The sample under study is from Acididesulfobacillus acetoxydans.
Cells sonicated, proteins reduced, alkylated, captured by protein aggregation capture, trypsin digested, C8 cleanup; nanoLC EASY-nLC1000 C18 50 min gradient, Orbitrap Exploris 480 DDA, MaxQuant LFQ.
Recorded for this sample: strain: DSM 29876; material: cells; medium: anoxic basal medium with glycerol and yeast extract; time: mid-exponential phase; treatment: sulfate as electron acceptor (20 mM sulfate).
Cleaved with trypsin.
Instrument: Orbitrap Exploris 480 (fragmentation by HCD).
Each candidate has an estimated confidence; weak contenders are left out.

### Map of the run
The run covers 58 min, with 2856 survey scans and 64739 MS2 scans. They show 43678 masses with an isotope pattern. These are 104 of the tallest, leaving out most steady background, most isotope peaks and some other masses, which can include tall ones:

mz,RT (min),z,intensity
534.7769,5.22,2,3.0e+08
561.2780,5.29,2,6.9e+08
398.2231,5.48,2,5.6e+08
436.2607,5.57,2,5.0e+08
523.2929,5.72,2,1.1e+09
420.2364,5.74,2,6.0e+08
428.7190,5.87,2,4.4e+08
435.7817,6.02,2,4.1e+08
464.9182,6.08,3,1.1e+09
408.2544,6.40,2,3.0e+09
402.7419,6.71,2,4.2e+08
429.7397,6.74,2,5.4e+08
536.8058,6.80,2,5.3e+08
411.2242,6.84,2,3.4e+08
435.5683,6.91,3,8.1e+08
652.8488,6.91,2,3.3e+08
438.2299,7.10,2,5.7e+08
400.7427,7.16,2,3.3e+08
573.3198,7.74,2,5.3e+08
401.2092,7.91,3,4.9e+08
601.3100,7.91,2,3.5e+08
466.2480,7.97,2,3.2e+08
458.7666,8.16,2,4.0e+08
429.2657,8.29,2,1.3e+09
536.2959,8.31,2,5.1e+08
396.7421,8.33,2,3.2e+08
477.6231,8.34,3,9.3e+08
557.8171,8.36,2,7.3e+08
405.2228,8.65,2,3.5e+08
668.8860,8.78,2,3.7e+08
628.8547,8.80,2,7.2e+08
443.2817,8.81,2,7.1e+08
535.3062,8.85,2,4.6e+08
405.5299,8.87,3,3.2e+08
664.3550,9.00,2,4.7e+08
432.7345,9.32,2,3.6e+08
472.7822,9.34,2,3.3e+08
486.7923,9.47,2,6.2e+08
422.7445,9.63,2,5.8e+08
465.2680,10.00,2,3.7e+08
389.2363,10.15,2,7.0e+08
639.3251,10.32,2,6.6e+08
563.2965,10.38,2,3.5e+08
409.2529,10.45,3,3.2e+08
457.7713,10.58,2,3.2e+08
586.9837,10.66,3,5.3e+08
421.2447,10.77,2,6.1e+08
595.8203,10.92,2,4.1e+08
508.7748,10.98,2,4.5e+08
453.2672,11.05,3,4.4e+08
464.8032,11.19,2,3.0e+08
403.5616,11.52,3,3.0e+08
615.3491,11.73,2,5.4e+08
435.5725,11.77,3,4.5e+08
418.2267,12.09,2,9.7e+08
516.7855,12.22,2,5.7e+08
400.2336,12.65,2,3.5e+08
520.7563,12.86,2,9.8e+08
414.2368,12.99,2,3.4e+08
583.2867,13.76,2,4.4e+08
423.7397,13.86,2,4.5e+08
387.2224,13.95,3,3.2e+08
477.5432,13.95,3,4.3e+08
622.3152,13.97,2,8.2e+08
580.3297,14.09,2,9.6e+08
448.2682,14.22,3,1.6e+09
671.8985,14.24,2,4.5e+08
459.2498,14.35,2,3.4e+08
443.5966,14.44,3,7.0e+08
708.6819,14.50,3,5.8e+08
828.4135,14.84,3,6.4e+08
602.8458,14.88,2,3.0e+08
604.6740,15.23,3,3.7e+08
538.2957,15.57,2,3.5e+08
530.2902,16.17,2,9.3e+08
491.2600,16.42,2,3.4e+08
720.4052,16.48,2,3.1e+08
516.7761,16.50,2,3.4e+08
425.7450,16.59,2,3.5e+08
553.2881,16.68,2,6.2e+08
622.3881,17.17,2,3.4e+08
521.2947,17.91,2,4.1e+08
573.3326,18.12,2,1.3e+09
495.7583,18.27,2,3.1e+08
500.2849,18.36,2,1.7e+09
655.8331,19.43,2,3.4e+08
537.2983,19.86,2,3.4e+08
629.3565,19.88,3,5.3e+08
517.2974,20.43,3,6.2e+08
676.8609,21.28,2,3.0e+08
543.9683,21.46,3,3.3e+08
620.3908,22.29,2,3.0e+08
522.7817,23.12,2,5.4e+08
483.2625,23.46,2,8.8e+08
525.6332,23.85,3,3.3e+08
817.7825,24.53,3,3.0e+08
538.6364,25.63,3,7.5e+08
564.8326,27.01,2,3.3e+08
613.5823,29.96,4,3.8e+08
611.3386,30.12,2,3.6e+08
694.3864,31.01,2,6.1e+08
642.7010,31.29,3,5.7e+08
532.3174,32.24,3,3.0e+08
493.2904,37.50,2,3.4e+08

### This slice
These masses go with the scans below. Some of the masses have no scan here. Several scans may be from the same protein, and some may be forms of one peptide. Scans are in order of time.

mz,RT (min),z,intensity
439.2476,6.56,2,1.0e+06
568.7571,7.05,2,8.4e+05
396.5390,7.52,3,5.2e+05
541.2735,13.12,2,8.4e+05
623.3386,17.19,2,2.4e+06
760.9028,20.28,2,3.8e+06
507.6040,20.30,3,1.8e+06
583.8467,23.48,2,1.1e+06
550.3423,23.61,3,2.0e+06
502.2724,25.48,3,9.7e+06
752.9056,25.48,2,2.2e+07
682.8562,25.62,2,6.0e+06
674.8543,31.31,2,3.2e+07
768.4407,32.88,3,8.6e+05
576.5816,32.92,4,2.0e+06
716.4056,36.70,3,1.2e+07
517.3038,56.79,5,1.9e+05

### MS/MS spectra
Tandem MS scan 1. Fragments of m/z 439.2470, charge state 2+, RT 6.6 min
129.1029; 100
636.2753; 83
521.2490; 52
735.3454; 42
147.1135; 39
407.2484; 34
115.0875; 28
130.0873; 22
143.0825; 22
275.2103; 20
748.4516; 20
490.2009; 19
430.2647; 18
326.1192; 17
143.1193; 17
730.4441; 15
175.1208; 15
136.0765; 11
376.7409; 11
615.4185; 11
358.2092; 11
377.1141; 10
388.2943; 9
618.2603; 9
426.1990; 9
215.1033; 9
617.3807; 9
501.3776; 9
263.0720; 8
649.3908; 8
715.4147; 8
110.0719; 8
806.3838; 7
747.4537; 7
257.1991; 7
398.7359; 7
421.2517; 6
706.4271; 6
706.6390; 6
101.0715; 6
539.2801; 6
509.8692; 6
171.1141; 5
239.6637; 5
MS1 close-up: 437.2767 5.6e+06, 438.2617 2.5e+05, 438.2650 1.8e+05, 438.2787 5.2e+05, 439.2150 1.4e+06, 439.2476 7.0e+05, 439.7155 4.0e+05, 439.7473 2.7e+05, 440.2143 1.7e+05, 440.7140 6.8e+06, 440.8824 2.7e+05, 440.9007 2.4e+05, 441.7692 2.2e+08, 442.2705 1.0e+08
Putative peptide: M(ox)DNLIKK
Confidence: almost certain
Source protein: Predicted pyrophosphatase (DEACI_2815, A0A8S0XCG6)
Peak annotations:
mz,ion
129.10,y1-H2O
130.09,y1-NH3
147.11,y1
257.20,y2-H2O
263.07,b2
275.21,y2
377.11,b3
388.29,y3
407.25,prec-CH4SO^2
426.20,b4-CH4SO
490.20,b4
501.38,y4
615.42,y5
730.44,y6

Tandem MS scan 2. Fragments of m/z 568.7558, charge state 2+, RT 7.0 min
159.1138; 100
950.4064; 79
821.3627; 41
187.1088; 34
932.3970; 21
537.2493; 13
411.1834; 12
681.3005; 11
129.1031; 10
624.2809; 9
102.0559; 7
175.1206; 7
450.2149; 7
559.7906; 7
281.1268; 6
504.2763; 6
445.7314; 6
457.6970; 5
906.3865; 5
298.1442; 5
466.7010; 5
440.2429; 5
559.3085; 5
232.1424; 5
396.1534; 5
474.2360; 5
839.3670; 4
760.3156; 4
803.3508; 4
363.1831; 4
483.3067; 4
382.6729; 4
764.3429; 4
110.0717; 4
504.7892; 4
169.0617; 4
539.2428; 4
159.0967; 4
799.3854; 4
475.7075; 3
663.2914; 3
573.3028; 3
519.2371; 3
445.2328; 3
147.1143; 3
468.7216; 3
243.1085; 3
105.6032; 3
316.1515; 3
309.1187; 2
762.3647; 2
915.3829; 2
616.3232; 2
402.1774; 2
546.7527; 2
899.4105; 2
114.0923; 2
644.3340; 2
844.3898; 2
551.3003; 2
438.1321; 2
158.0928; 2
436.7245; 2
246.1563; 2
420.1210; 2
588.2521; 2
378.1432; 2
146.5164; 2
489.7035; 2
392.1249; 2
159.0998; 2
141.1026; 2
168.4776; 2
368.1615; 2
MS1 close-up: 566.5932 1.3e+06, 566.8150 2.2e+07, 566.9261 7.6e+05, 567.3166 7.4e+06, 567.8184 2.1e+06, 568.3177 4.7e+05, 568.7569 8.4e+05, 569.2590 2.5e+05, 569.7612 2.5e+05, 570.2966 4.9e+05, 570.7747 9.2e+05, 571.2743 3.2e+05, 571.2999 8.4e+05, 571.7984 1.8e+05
Putative peptide: SVEGT(-h2o)GSSSMGR
Confidence: highly likely
Source protein: 4Fe-4S ferredoxin, iron-sulphur binding, conserved site (DEACI_1303, A0A8S0X498)
Peak annotations:
mz,ion
102.06,imm. E
158.09,y1-NH3
159.11,a2
175.12,y1
187.11,b2
232.14,y2
298.14,b3-H2O
316.15,b3
363.18,y3
382.67,y8^2
402.18,y9-H2O^2
411.18,y9^2
450.21,y4
466.70,y10-H2O^2
475.71,y10^2
519.24,y5-H2O
537.25,y5
624.28,y6
663.29,y7-H2O
681.30,y7
764.34,y8
803.35,y9-H2O
821.36,y9
932.40,y10-H2O
950.41,y10

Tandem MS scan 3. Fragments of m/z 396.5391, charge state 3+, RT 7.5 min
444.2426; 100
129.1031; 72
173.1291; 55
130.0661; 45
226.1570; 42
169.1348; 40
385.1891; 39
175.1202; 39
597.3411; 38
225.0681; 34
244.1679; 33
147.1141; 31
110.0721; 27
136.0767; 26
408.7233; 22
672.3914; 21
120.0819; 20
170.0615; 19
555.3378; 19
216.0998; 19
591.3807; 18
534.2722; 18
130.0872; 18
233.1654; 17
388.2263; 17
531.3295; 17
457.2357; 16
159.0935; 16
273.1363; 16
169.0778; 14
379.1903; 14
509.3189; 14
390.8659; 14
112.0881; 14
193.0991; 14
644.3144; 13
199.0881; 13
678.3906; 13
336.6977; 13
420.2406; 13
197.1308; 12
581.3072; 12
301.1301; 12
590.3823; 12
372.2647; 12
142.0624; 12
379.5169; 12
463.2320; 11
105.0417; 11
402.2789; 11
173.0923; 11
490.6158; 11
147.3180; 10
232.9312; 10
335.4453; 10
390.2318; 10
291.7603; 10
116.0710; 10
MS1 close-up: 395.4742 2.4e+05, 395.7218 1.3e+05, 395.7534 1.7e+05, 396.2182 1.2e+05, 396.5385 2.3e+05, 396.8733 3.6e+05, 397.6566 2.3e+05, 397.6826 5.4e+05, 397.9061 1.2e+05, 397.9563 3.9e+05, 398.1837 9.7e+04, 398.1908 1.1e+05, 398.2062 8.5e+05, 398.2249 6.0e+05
Putative peptide: NWSQYHKPK
Confidence: almost certain
Source protein: Predicted pyrophosphatase (DEACI_2815, A0A8S0XCG6)
Peak annotations:
mz,ion
110.07,imm. H
129.10,y1-H2O
130.09,y1-NH3
136.08,imm. Y
147.11,y1
159.09,imm. W
226.16,y2-H2O
244.17,y2
273.14,a2
301.13,b2
336.70,y5^2
372.26,y3
390.87,prec-NH3^3
444.24,y7^2
509.32,y4
672.39,y5

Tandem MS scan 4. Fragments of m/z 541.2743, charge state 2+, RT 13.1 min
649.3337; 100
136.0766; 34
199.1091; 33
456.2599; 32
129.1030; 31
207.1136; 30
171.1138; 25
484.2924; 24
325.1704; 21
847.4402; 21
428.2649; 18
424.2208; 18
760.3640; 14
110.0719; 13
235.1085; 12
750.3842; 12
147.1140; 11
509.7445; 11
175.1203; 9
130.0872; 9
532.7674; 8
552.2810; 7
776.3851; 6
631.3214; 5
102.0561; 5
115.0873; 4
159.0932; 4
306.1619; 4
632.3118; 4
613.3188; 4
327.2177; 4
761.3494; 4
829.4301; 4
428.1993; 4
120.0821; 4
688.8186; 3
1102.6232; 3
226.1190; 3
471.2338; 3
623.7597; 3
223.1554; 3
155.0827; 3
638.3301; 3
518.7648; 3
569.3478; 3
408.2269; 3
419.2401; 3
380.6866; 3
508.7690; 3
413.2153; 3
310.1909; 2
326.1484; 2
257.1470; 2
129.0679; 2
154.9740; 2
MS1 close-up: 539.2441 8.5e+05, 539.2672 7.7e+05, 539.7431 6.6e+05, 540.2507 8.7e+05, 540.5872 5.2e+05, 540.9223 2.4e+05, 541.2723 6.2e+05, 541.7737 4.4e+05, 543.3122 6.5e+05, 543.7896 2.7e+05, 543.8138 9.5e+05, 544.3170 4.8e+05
Putative peptide: YAPTPGSFNK
Confidence: almost certain
Source protein: Formylmethanofuran dehydrogenase subunit E (DEACI_1438, A0A8S0XX59)
Peak annotations:
mz,ion
120.08,imm. F
129.10,y1-H2O
130.09,y1-NH3
136.08,imm. Y
147.11,y1
155.08,PG internal
171.11,PT-CO internal
199.11,PT internal
207.11,a2
235.11,b2
325.17,y6^2
408.23,y3
424.22,y8^2
552.28,y5
631.32,y6-H2O
632.31,y6-NH3
649.33,y6
750.38,y7
829.43,y8-H2O
847.44,y8

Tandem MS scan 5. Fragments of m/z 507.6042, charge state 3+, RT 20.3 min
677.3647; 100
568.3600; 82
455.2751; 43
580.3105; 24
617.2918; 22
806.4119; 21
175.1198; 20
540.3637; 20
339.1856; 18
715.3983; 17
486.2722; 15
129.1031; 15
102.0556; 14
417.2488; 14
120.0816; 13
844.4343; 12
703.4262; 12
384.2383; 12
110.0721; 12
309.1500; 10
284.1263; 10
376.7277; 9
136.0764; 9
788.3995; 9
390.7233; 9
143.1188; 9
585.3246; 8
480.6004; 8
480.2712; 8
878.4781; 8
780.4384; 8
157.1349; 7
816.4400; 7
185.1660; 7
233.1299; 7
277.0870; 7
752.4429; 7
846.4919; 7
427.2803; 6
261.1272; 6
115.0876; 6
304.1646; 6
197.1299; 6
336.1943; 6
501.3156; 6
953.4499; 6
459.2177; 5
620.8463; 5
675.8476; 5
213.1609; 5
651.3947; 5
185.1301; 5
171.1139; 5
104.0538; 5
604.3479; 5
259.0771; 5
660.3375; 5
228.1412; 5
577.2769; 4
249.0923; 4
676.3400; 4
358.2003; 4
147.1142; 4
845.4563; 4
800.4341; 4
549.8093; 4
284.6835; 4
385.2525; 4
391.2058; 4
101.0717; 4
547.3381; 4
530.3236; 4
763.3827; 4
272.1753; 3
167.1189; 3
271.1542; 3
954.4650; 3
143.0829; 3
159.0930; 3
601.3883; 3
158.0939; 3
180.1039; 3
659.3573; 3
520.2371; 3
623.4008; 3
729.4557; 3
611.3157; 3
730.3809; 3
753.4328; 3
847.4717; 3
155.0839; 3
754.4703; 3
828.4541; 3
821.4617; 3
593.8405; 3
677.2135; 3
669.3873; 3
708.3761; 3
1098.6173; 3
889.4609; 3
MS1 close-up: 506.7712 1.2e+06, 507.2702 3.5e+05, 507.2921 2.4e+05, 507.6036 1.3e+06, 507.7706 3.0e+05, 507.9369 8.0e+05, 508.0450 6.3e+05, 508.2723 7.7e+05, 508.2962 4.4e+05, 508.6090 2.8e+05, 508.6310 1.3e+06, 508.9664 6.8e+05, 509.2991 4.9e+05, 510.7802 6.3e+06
Putative peptide: RNLALM(ox)EPYLER
Confidence: almost certain
Source protein: 4Fe-4S ferredoxin, iron-sulphur binding, conserved site (DEACI_1303, A0A8S0X498)
Peak annotations:
mz,ion
102.06,imm. E
104.05,imm. M
136.08,imm. Y
157.13,LA-CO internal
158.09,y1-NH3
175.12,y1
185.13,LA internal
228.14,b4^2
249.09,M(ox)E-CO internal
259.08,M(ox)E-H2O internal
261.13,LM(ox) internal
271.15,b2
277.09,M(ox)E internal
284.68,b5^2
304.16,y2
339.19,y5^2
358.20,b6^2
384.24,b3
417.25,y3
427.28,a4
455.28,b4
486.27,prec-CH4SO^3
540.36,a5
568.36,b5
580.31,y4
651.39,b6-CH4SO
659.36,y5-H2O
660.34,y5-NH3
677.36,y5
715.40,b6
780.44,b7-CH4SO
788.40,y6-H2O
806.41,y6
816.44,a7
844.43,b7
953.45,y7

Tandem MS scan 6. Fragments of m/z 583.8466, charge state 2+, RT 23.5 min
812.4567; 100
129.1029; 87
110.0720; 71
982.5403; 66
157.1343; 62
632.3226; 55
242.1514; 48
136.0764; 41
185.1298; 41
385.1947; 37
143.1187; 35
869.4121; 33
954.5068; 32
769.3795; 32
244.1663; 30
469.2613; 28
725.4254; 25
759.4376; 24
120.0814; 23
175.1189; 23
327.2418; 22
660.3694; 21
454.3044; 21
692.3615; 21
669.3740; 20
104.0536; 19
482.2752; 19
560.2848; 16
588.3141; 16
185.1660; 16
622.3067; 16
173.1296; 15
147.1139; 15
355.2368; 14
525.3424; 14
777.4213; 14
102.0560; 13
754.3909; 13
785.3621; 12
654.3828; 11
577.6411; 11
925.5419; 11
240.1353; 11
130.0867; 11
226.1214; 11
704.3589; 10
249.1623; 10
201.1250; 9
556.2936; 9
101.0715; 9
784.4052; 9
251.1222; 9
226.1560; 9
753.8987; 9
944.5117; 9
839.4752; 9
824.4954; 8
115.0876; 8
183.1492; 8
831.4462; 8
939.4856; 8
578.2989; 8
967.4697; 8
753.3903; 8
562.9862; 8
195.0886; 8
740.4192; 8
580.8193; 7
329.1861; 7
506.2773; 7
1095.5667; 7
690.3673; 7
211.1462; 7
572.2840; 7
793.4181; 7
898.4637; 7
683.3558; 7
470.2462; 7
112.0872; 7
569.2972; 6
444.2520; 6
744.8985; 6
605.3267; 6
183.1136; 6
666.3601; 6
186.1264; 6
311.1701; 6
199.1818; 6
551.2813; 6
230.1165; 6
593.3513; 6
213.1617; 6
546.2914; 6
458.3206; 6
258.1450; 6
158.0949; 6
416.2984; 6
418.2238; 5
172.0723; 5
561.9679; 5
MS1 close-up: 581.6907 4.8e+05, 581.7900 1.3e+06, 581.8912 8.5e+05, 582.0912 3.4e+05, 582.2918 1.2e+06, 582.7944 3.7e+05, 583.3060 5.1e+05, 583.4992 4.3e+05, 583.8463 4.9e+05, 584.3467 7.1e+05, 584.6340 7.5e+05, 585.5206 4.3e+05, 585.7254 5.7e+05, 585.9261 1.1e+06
Putative peptide: ALGISAEAPLPK
Confidence: almost certain
Source protein: 4Fe-4S ferredoxin, iron-sulphur binding, conserved site (DEACI_1303, A0A8S0X498)
Peak annotations:
mz,ion
102.06,imm. E
129.10,y1-H2O
130.09,y1-NH3
147.11,y1
157.13,a2
185.13,b2
226.16,y2-H2O
240.14,GIS-H2O internal
242.15,b3
244.17,y2
258.15,GIS internal
327.24,a4
329.19,GISA internal
355.24,b4
454.30,y4
525.34,y5
654.38,y6
725.43,y7
812.46,y8
925.54,y9
Probably mixed in: AARPGETEGIHYFFR (3+, m/z 584.30): y1 175.12, y3 469.26, y4 632.32, b7 683.36, y5 769.38, b9 869.41, y7 939.49

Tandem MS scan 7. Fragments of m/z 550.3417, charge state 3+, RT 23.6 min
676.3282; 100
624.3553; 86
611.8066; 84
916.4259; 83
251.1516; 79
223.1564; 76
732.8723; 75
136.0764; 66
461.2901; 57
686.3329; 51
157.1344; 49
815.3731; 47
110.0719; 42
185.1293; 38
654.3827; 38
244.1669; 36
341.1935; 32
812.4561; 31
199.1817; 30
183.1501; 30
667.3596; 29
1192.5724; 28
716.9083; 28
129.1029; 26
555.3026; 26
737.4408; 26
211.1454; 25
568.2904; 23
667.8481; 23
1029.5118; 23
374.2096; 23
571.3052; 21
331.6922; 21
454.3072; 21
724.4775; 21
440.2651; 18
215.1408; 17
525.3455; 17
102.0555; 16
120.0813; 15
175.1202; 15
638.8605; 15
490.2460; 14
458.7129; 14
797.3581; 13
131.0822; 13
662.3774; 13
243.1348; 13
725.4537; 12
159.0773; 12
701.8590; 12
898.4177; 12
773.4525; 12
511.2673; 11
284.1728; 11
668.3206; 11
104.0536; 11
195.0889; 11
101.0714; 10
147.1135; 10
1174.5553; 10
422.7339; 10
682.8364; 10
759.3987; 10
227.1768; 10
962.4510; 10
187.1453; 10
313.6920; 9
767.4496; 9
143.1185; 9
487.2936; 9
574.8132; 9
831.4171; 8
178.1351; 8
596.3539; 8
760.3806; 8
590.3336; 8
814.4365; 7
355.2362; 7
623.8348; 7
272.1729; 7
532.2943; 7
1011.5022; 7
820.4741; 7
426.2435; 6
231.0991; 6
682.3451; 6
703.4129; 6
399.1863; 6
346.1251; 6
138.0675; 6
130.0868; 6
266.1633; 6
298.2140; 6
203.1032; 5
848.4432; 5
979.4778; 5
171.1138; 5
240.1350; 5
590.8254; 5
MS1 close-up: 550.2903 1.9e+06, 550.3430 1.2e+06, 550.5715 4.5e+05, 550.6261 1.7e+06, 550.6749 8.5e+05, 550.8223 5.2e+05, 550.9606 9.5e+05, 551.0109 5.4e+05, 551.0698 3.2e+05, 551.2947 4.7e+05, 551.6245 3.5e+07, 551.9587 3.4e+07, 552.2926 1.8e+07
Against scan 6, this peptide measures about 482.32 Da heavier. The peaks in common include scan 6's y1, y2, y4, y5, y6 and y8. Shifted by that mass: that scan's b3 to 724.48 (b7 here).
Putative peptide: LLQKALGISAEAPLPK
Confidence: highly likely
Source protein: 4Fe-4S ferredoxin, iron-sulphur binding, conserved site (DEACI_1303, A0A8S0X498)
Peak annotations:
mz,ion
101.07,imm. Q
102.06,imm. E
129.10,y1-H2O
130.09,y1-NH3
147.11,y1
199.18,a2
227.18,b2
244.17,y2
355.24,b3
454.31,y4
525.35,y5
654.38,y6
703.41,y14-NH3^2
724.48,b7
812.46,y8
Probably mixed in: ALIESGVMADYARPR (3+, m/z 550.29): y1 175.12, b2 185.13, y2 272.17, b3 298.21, y5 662.38, y7 848.44, y8 979.48

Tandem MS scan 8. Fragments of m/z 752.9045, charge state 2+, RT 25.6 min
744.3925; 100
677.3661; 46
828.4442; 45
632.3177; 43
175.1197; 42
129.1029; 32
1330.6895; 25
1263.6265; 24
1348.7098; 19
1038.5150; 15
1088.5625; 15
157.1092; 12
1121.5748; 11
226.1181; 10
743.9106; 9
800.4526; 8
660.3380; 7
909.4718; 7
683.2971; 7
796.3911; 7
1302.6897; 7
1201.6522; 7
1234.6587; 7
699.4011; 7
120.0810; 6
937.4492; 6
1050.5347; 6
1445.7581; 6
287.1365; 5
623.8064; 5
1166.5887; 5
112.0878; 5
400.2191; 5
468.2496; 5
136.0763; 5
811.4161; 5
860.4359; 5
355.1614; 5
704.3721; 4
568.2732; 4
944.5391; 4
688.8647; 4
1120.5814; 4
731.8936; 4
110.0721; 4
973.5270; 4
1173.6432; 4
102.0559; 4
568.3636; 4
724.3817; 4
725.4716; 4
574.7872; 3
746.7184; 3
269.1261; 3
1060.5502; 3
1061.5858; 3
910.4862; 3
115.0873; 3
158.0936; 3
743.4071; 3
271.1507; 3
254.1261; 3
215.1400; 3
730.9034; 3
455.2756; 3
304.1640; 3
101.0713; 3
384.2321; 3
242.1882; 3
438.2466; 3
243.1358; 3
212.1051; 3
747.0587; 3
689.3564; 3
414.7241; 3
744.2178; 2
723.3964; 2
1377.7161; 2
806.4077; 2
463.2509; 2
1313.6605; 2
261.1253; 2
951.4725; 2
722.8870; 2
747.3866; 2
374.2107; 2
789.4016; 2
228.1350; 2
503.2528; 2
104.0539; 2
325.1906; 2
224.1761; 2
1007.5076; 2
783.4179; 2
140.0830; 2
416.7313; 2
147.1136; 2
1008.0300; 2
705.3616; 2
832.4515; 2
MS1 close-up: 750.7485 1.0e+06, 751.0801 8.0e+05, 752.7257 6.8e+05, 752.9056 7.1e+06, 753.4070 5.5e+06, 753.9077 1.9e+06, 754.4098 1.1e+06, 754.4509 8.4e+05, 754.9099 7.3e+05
Against scan 5, this peptide measures about 16.00 Da lighter. The peaks in common include scan 5's b2, b4, b5, y1, y2, y5 and y6. Moved by the same mass: that scan's b6 to 699.40, b7 to 828.44, y7 to 937.45.
Putative peptide: RNLALMEPYLER
Confidence: almost certain
Source protein: 4Fe-4S ferredoxin, iron-sulphur binding, conserved site (DEACI_1303, A0A8S0X498)
Peak annotations:
mz,ion
102.06,imm. E
104.05,imm. M
112.09,imm. R-NH3
136.08,imm. Y
157.11,y1-H2O
158.09,y1-NH3
175.12,y1
215.14,LE-CO internal
228.14,NL internal
243.14,LE internal
254.13,b2-NH3
261.13,PY internal
271.15,b2
287.14,y2-NH3
304.16,y2
374.21,PYL internal
400.22,y3-NH3
414.72,b7^2
438.25,b4-NH3
455.28,b4
463.25,b8^2
503.25,EPYL internal
568.36,b5
660.34,y5-NH3
677.37,y5
699.40,b6
744.39,prec-NH3^2
800.45,a7
806.41,y6
811.42,b7-NH3
828.44,b7
937.45,y7
1050.53,y8
1088.56,b9
1121.57,y9
1201.65,b10
1234.66,y10
1302.69,a11
1313.66,b11-NH3
1330.69,b11
1348.71,y11
Probably mixed in: KLPQELIDTYER (2+, m/z 752.91): b2 242.19, y4 568.27, y6 796.39, y7 909.47, y8 1038.52, y10 1263.63

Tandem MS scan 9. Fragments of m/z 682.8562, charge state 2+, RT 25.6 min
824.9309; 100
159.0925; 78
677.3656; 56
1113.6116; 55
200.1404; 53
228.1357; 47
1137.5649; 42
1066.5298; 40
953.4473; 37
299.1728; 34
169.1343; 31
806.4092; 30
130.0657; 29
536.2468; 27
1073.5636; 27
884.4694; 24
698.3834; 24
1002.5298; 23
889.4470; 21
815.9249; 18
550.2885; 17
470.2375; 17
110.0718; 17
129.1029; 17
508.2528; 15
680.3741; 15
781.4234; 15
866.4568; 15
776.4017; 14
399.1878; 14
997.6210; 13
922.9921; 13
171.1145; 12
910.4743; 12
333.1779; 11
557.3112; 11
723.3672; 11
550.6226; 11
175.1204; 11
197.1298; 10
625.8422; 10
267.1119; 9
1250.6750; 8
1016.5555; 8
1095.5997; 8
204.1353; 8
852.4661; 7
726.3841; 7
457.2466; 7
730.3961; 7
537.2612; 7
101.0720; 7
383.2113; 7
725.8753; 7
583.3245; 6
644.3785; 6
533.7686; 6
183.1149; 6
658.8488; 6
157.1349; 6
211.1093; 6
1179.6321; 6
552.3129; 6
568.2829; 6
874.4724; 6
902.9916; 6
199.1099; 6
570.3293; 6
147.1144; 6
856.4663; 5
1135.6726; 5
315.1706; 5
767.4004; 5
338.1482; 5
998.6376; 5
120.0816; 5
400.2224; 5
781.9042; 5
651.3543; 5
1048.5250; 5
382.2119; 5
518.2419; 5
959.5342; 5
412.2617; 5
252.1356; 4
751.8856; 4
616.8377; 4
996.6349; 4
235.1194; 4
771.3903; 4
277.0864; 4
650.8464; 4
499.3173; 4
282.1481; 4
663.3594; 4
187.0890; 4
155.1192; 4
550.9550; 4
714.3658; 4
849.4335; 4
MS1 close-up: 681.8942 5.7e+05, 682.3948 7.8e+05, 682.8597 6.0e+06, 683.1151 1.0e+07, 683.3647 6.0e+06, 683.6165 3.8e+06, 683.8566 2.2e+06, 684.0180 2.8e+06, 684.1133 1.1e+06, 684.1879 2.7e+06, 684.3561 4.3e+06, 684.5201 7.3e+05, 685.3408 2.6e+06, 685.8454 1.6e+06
Compared with scan 5, this peptide measures about 156.09 Da lighter. Shared peaks include scan 5's y1, y5, y6 and y7. Shifted by that mass: scan 5's b5 to 412.26 (b4 here).
Putative peptide: NLALM(ox)EPYLER
Confidence: almost certain
Source protein: 4Fe-4S ferredoxin, iron-sulphur binding, conserved site (DEACI_1303, A0A8S0X498)
Peak annotations:
mz,ion
175.12,y1
200.14,a2
211.11,b2-NH3
228.14,b2
282.15,b3-NH3
299.17,b3
400.22,y3-NH3
412.26,b4
533.77,y8^2
677.37,y5
806.41,y6
889.45,y7-CH4SO
953.45,y7
1002.53,y8-CH4SO
1048.53,y8-H2O
1066.53,y8
1073.56,y9-CH4SO
1137.56,y9
Probably mixed in: LGTQGLQWPVPTAEHPGTKFLHEGK (4+, m/z 682.86): y1 147.11, b2 171.11, y2 204.14, y3 333.18, b5 457.25, y4 470.24, b6 570.33, y5 583.32, b7 698.38, y6 730.40, b8 884.47, y8 959.53, y9 1016.56, y10 1113.61, y11 1250.68

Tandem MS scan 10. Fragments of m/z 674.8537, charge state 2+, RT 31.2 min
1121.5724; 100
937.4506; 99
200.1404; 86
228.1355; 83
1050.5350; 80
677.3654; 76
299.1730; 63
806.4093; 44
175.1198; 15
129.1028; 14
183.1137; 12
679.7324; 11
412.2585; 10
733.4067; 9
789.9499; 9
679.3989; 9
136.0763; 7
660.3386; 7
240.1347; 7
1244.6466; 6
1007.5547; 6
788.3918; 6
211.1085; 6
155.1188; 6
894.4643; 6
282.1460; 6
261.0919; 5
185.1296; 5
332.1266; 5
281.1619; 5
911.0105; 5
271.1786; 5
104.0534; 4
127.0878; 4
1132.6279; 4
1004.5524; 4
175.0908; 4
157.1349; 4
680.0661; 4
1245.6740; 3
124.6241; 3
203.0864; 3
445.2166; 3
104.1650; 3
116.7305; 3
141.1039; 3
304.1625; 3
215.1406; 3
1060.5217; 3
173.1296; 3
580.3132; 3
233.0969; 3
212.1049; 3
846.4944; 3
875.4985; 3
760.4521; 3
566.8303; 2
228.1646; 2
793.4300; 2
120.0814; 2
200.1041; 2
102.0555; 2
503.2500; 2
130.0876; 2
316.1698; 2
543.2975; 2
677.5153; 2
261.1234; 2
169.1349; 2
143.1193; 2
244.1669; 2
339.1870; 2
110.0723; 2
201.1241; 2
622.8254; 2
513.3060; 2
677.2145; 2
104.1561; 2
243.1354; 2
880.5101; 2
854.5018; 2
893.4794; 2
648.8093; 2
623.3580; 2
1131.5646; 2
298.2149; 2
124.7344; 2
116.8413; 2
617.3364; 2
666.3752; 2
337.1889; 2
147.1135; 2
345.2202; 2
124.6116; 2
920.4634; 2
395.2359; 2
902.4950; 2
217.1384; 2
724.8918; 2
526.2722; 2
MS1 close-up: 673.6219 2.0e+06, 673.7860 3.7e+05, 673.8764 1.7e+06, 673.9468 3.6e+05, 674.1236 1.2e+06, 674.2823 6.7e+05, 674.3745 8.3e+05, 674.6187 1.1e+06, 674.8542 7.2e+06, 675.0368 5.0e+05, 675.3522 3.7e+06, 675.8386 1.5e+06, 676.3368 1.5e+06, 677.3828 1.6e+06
Relative to scan 9, the neutral mass is about 16.00 Da lighter. Recurring here: scan 9's b2, b3, b4, y1, y5 and y6. Moved by the same mass: scan 9's y7 to 937.45, y8 to 1050.54, y9 to 1121.57.
Putative peptide: NLALMEPYLER
Confidence: almost certain
Source protein: 4Fe-4S ferredoxin, iron-sulphur binding, conserved site (DEACI_1303, A0A8S0X498)
Peak annotations:
mz,ion
102.06,imm. E
104.05,imm. M
136.08,imm. Y
157.13,LA-CO internal
175.12,y1
185.13,LA internal
200.14,a2
211.11,b2-NH3
215.14,LE-CO internal
228.14,b2
233.10,ME-CO internal
243.14,LE internal
261.09,ME internal
261.12,PY internal
271.18,a3
281.16,b3-H2O
282.15,b3-NH3
298.21,LAL internal
299.17,b3
304.16,y2
316.17,ALM internal
339.19,y5^2
412.26,b4
445.22,ALME internal
503.25,EPYL internal
526.27,b5-NH3
543.30,b5
580.31,y4
660.34,y5-NH3
677.37,y5
788.39,y6-H2O
806.41,y6
937.45,y7
1050.54,y8
1121.57,y9

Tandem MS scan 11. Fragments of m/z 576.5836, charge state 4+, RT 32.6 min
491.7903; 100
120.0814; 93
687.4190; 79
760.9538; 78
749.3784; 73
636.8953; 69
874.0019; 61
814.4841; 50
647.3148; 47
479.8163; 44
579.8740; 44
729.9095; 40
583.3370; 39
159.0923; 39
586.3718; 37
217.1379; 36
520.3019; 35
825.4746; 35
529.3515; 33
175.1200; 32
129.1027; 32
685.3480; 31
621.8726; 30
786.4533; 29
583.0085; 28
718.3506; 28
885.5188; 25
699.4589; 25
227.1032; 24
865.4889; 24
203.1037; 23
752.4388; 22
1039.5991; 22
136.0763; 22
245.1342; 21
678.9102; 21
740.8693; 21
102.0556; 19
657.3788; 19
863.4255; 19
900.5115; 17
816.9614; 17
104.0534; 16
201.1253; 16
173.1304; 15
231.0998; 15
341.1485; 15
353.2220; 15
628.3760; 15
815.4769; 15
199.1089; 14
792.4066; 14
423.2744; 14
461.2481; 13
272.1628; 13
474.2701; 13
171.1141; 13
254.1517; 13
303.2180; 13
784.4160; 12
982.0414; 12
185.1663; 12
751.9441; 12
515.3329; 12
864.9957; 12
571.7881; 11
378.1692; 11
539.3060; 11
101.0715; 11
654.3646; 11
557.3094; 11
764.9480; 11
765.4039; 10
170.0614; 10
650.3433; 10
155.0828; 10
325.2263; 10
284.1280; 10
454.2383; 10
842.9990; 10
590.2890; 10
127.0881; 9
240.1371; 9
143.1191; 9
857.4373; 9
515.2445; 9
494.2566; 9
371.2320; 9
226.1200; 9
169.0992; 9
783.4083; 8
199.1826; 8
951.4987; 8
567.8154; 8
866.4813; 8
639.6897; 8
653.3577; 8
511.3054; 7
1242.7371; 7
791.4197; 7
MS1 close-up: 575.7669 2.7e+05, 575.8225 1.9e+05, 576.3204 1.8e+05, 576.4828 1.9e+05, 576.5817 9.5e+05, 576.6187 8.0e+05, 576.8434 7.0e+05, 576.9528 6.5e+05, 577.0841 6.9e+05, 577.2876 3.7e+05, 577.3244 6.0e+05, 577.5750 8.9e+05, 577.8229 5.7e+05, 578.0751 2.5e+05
Putative peptide: LGTVWPEFTNTVLATKLTRR
Confidence: almost certain
Source protein: 4Fe-4S ferredoxin, iron-sulphur binding, conserved site (DEACI_1303, A0A8S0X498)
Peak annotations:
mz,ion
102.06,imm. E
120.08,imm. F
143.12,a2
159.09,imm. W
171.11,b2
173.13,TV-CO internal
175.12,y1
199.11,PE-CO internal
201.13,TV internal
227.10,PE internal
254.15,b3-H2O
272.16,b3
353.22,b4-H2O
371.23,b4
378.17,EFT internal
423.27,y7^2
479.82,y8^2
529.35,y9^2
539.31,b5-H2O
557.31,b5
579.87,y10^2
583.01,y15^3
628.38,y11-NH3^2
636.90,y11^2
654.36,b6
678.91,y12-NH3^2
687.42,y12^2
751.94,y13-H2O^2
752.44,y13-NH3^2
760.95,y13^2
765.40,b7-H2O
783.41,b7
816.96,y14-NH3^2
825.47,y14^2
865.00,y15-H2O^2
865.49,y15-NH3^2
874.00,y15^2

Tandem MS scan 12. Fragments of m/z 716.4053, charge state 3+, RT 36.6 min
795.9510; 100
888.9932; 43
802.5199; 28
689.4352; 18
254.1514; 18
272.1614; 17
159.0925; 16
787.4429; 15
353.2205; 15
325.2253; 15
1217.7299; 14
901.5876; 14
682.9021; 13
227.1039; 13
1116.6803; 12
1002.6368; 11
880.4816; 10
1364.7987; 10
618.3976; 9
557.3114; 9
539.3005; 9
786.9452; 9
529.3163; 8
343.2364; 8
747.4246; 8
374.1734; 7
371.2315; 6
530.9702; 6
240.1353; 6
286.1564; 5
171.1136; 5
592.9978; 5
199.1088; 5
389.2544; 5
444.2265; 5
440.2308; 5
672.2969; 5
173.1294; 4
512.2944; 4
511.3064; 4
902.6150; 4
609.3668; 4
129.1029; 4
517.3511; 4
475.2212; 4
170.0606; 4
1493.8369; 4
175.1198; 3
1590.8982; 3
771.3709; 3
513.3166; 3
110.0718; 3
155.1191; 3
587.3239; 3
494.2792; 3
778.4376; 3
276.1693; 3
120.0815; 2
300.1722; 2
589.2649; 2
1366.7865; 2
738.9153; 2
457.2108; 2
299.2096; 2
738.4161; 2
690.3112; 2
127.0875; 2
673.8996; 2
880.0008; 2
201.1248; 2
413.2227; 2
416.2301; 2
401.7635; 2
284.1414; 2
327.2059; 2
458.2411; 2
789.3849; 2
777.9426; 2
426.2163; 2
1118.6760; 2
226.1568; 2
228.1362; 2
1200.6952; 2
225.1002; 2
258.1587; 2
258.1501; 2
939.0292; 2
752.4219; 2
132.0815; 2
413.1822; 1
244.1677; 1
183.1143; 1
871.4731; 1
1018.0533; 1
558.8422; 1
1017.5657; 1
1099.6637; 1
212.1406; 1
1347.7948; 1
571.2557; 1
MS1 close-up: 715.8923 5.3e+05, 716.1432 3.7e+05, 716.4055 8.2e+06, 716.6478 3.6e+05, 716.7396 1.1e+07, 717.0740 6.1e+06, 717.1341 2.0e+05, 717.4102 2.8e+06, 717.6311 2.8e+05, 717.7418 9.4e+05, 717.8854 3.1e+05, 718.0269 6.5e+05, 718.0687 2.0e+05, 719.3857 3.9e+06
Against scan 11, this peptide measures about 156.11 Da lighter. Shared peaks include scan 11's b2, b3, b4, b5 and y1. Shifted by that mass, divided by the ion's charge: that scan's y8^2 to 401.76 (y7^2 here), y11^2 to 558.84 (y10^2 here), y12^2 to 609.37 (y11^2 here), y13^2 to 682.90 (y12^2 here), y14^2 to 747.42 (y13^2 here).
Putative peptide: LGTVWPEFTNTVLATKLTR
Confidence: almost certain
Source protein: 4Fe-4S ferredoxin, iron-sulphur binding, conserved site (DEACI_1303, A0A8S0X498)
Peak annotations:
mz,ion
120.08,imm. F
159.09,imm. W
171.11,b2
173.13,TV-CO internal
175.12,y1
183.11,TV-H2O internal
199.11,PE-CO internal
201.12,TV internal
227.10,PE internal
244.17,a3
254.15,b3-H2O
258.16,y2-H2O
272.16,b3
276.17,y2
284.14,WP internal
286.16,VW internal
343.24,a4
353.22,b4-H2O
371.23,b4
374.17,PEF internal
389.25,y3
401.76,y7^2
413.18,WPE internal
444.23,GTVW internal
475.22,PEFT internal
517.35,y4
529.32,a5
539.30,b5-H2O
557.31,b5
558.84,y10^2
589.26,PEFTN internal
609.37,y11^2
618.40,y5
673.90,y12-H2O^2
682.90,y12^2
689.44,y6
690.31,PEFTNT internal
738.42,y13-H2O^2
738.92,y13-NH3^2
747.42,y13^2
786.95,y14-H2O^2
787.44,y14-NH3^2
795.95,y14^2
802.52,y7
871.47,b16-NH3^2
880.48,y15-NH3^2
888.99,y15^2
901.59,y8
1002.64,y9
1017.57,y18^2
1099.66,y10-NH3
1116.68,y10
1200.70,y11-NH3
1217.73,y11
1364.80,y12
1493.84,y13
1590.90,y14

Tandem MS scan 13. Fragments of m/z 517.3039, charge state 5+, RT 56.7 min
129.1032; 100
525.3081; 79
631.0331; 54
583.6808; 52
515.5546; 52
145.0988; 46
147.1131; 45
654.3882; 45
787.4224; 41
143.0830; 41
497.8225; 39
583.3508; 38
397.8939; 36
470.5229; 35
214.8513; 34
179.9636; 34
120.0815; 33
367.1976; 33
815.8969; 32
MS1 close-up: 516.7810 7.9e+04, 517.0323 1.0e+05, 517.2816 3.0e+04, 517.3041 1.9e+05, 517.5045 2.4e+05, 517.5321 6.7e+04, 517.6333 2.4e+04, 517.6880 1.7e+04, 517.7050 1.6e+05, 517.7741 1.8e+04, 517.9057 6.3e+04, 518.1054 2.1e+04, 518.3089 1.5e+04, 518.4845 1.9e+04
Putative peptide: no confident match

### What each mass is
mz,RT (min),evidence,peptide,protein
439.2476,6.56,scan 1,M(ox)DNLIKK,Predicted pyrophosphatase (A0A8S0XCG6)
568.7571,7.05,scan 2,SVEGT(-h2o)GSSSMGR,"4Fe-4S ferredoxin, iron-sulphur binding, conserved site (A0A8S0X498)"
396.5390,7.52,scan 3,NWSQYHKPK,Predicted pyrophosphatase (A0A8S0XCG6)
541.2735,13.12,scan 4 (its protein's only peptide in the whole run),YAPTPGSFNK,Formylmethanofuran dehydrogenase subunit E (A0A8S0XX59) (rests on one peptide)
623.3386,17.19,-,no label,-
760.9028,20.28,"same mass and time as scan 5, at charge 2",RNLALM(ox)EPYLER,"4Fe-4S ferredoxin, iron-sulphur binding, conserved site (A0A8S0X498)"
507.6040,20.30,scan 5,RNLALM(ox)EPYLER,"4Fe-4S ferredoxin, iron-sulphur binding, conserved site (A0A8S0X498)"
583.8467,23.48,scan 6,ALGISAEAPLPK,"4Fe-4S ferredoxin, iron-sulphur binding, conserved site (A0A8S0X498)"
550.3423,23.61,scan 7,LLQKALGISAEAPLPK,"4Fe-4S ferredoxin, iron-sulphur binding, conserved site (A0A8S0X498)"
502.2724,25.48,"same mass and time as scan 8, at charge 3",RNLALMEPYLER,"4Fe-4S ferredoxin, iron-sulphur binding, conserved site (A0A8S0X498)"
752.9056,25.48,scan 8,RNLALMEPYLER,"4Fe-4S ferredoxin, iron-sulphur binding, conserved site (A0A8S0X498)"
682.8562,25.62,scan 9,NLALM(ox)EPYLER,"4Fe-4S ferredoxin, iron-sulphur binding, conserved site (A0A8S0X498)"
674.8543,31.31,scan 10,NLALMEPYLER,"4Fe-4S ferredoxin, iron-sulphur binding, conserved site (A0A8S0X498)"
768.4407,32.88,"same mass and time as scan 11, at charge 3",LGTVWPEFTNTVLATKLTRR,"4Fe-4S ferredoxin, iron-sulphur binding, conserved site (A0A8S0X498)"
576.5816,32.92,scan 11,LGTVWPEFTNTVLATKLTRR,"4Fe-4S ferredoxin, iron-sulphur binding, conserved site (A0A8S0X498)"
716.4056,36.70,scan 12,LGTVWPEFTNTVLATKLTR,"4Fe-4S ferredoxin, iron-sulphur binding, conserved site (A0A8S0X498)"
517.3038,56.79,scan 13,no label,-

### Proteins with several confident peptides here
- Scans 1 and 3: 2 peptides of Predicted pyrophosphatase (DEACI_2815, A0A8S0XCG6). These scans cover residues 1-7 and 16-24 of its 109 residues.
- Scans 2, 5, 6, 7, 8, 9, 10, 11 and 12: 7 peptides of 4Fe-4S ferredoxin, iron-sulphur binding, conserved site (DEACI_1303, A0A8S0X498). These scans cover residues 142-177, 203-214 and 288-299 of its 472 residues.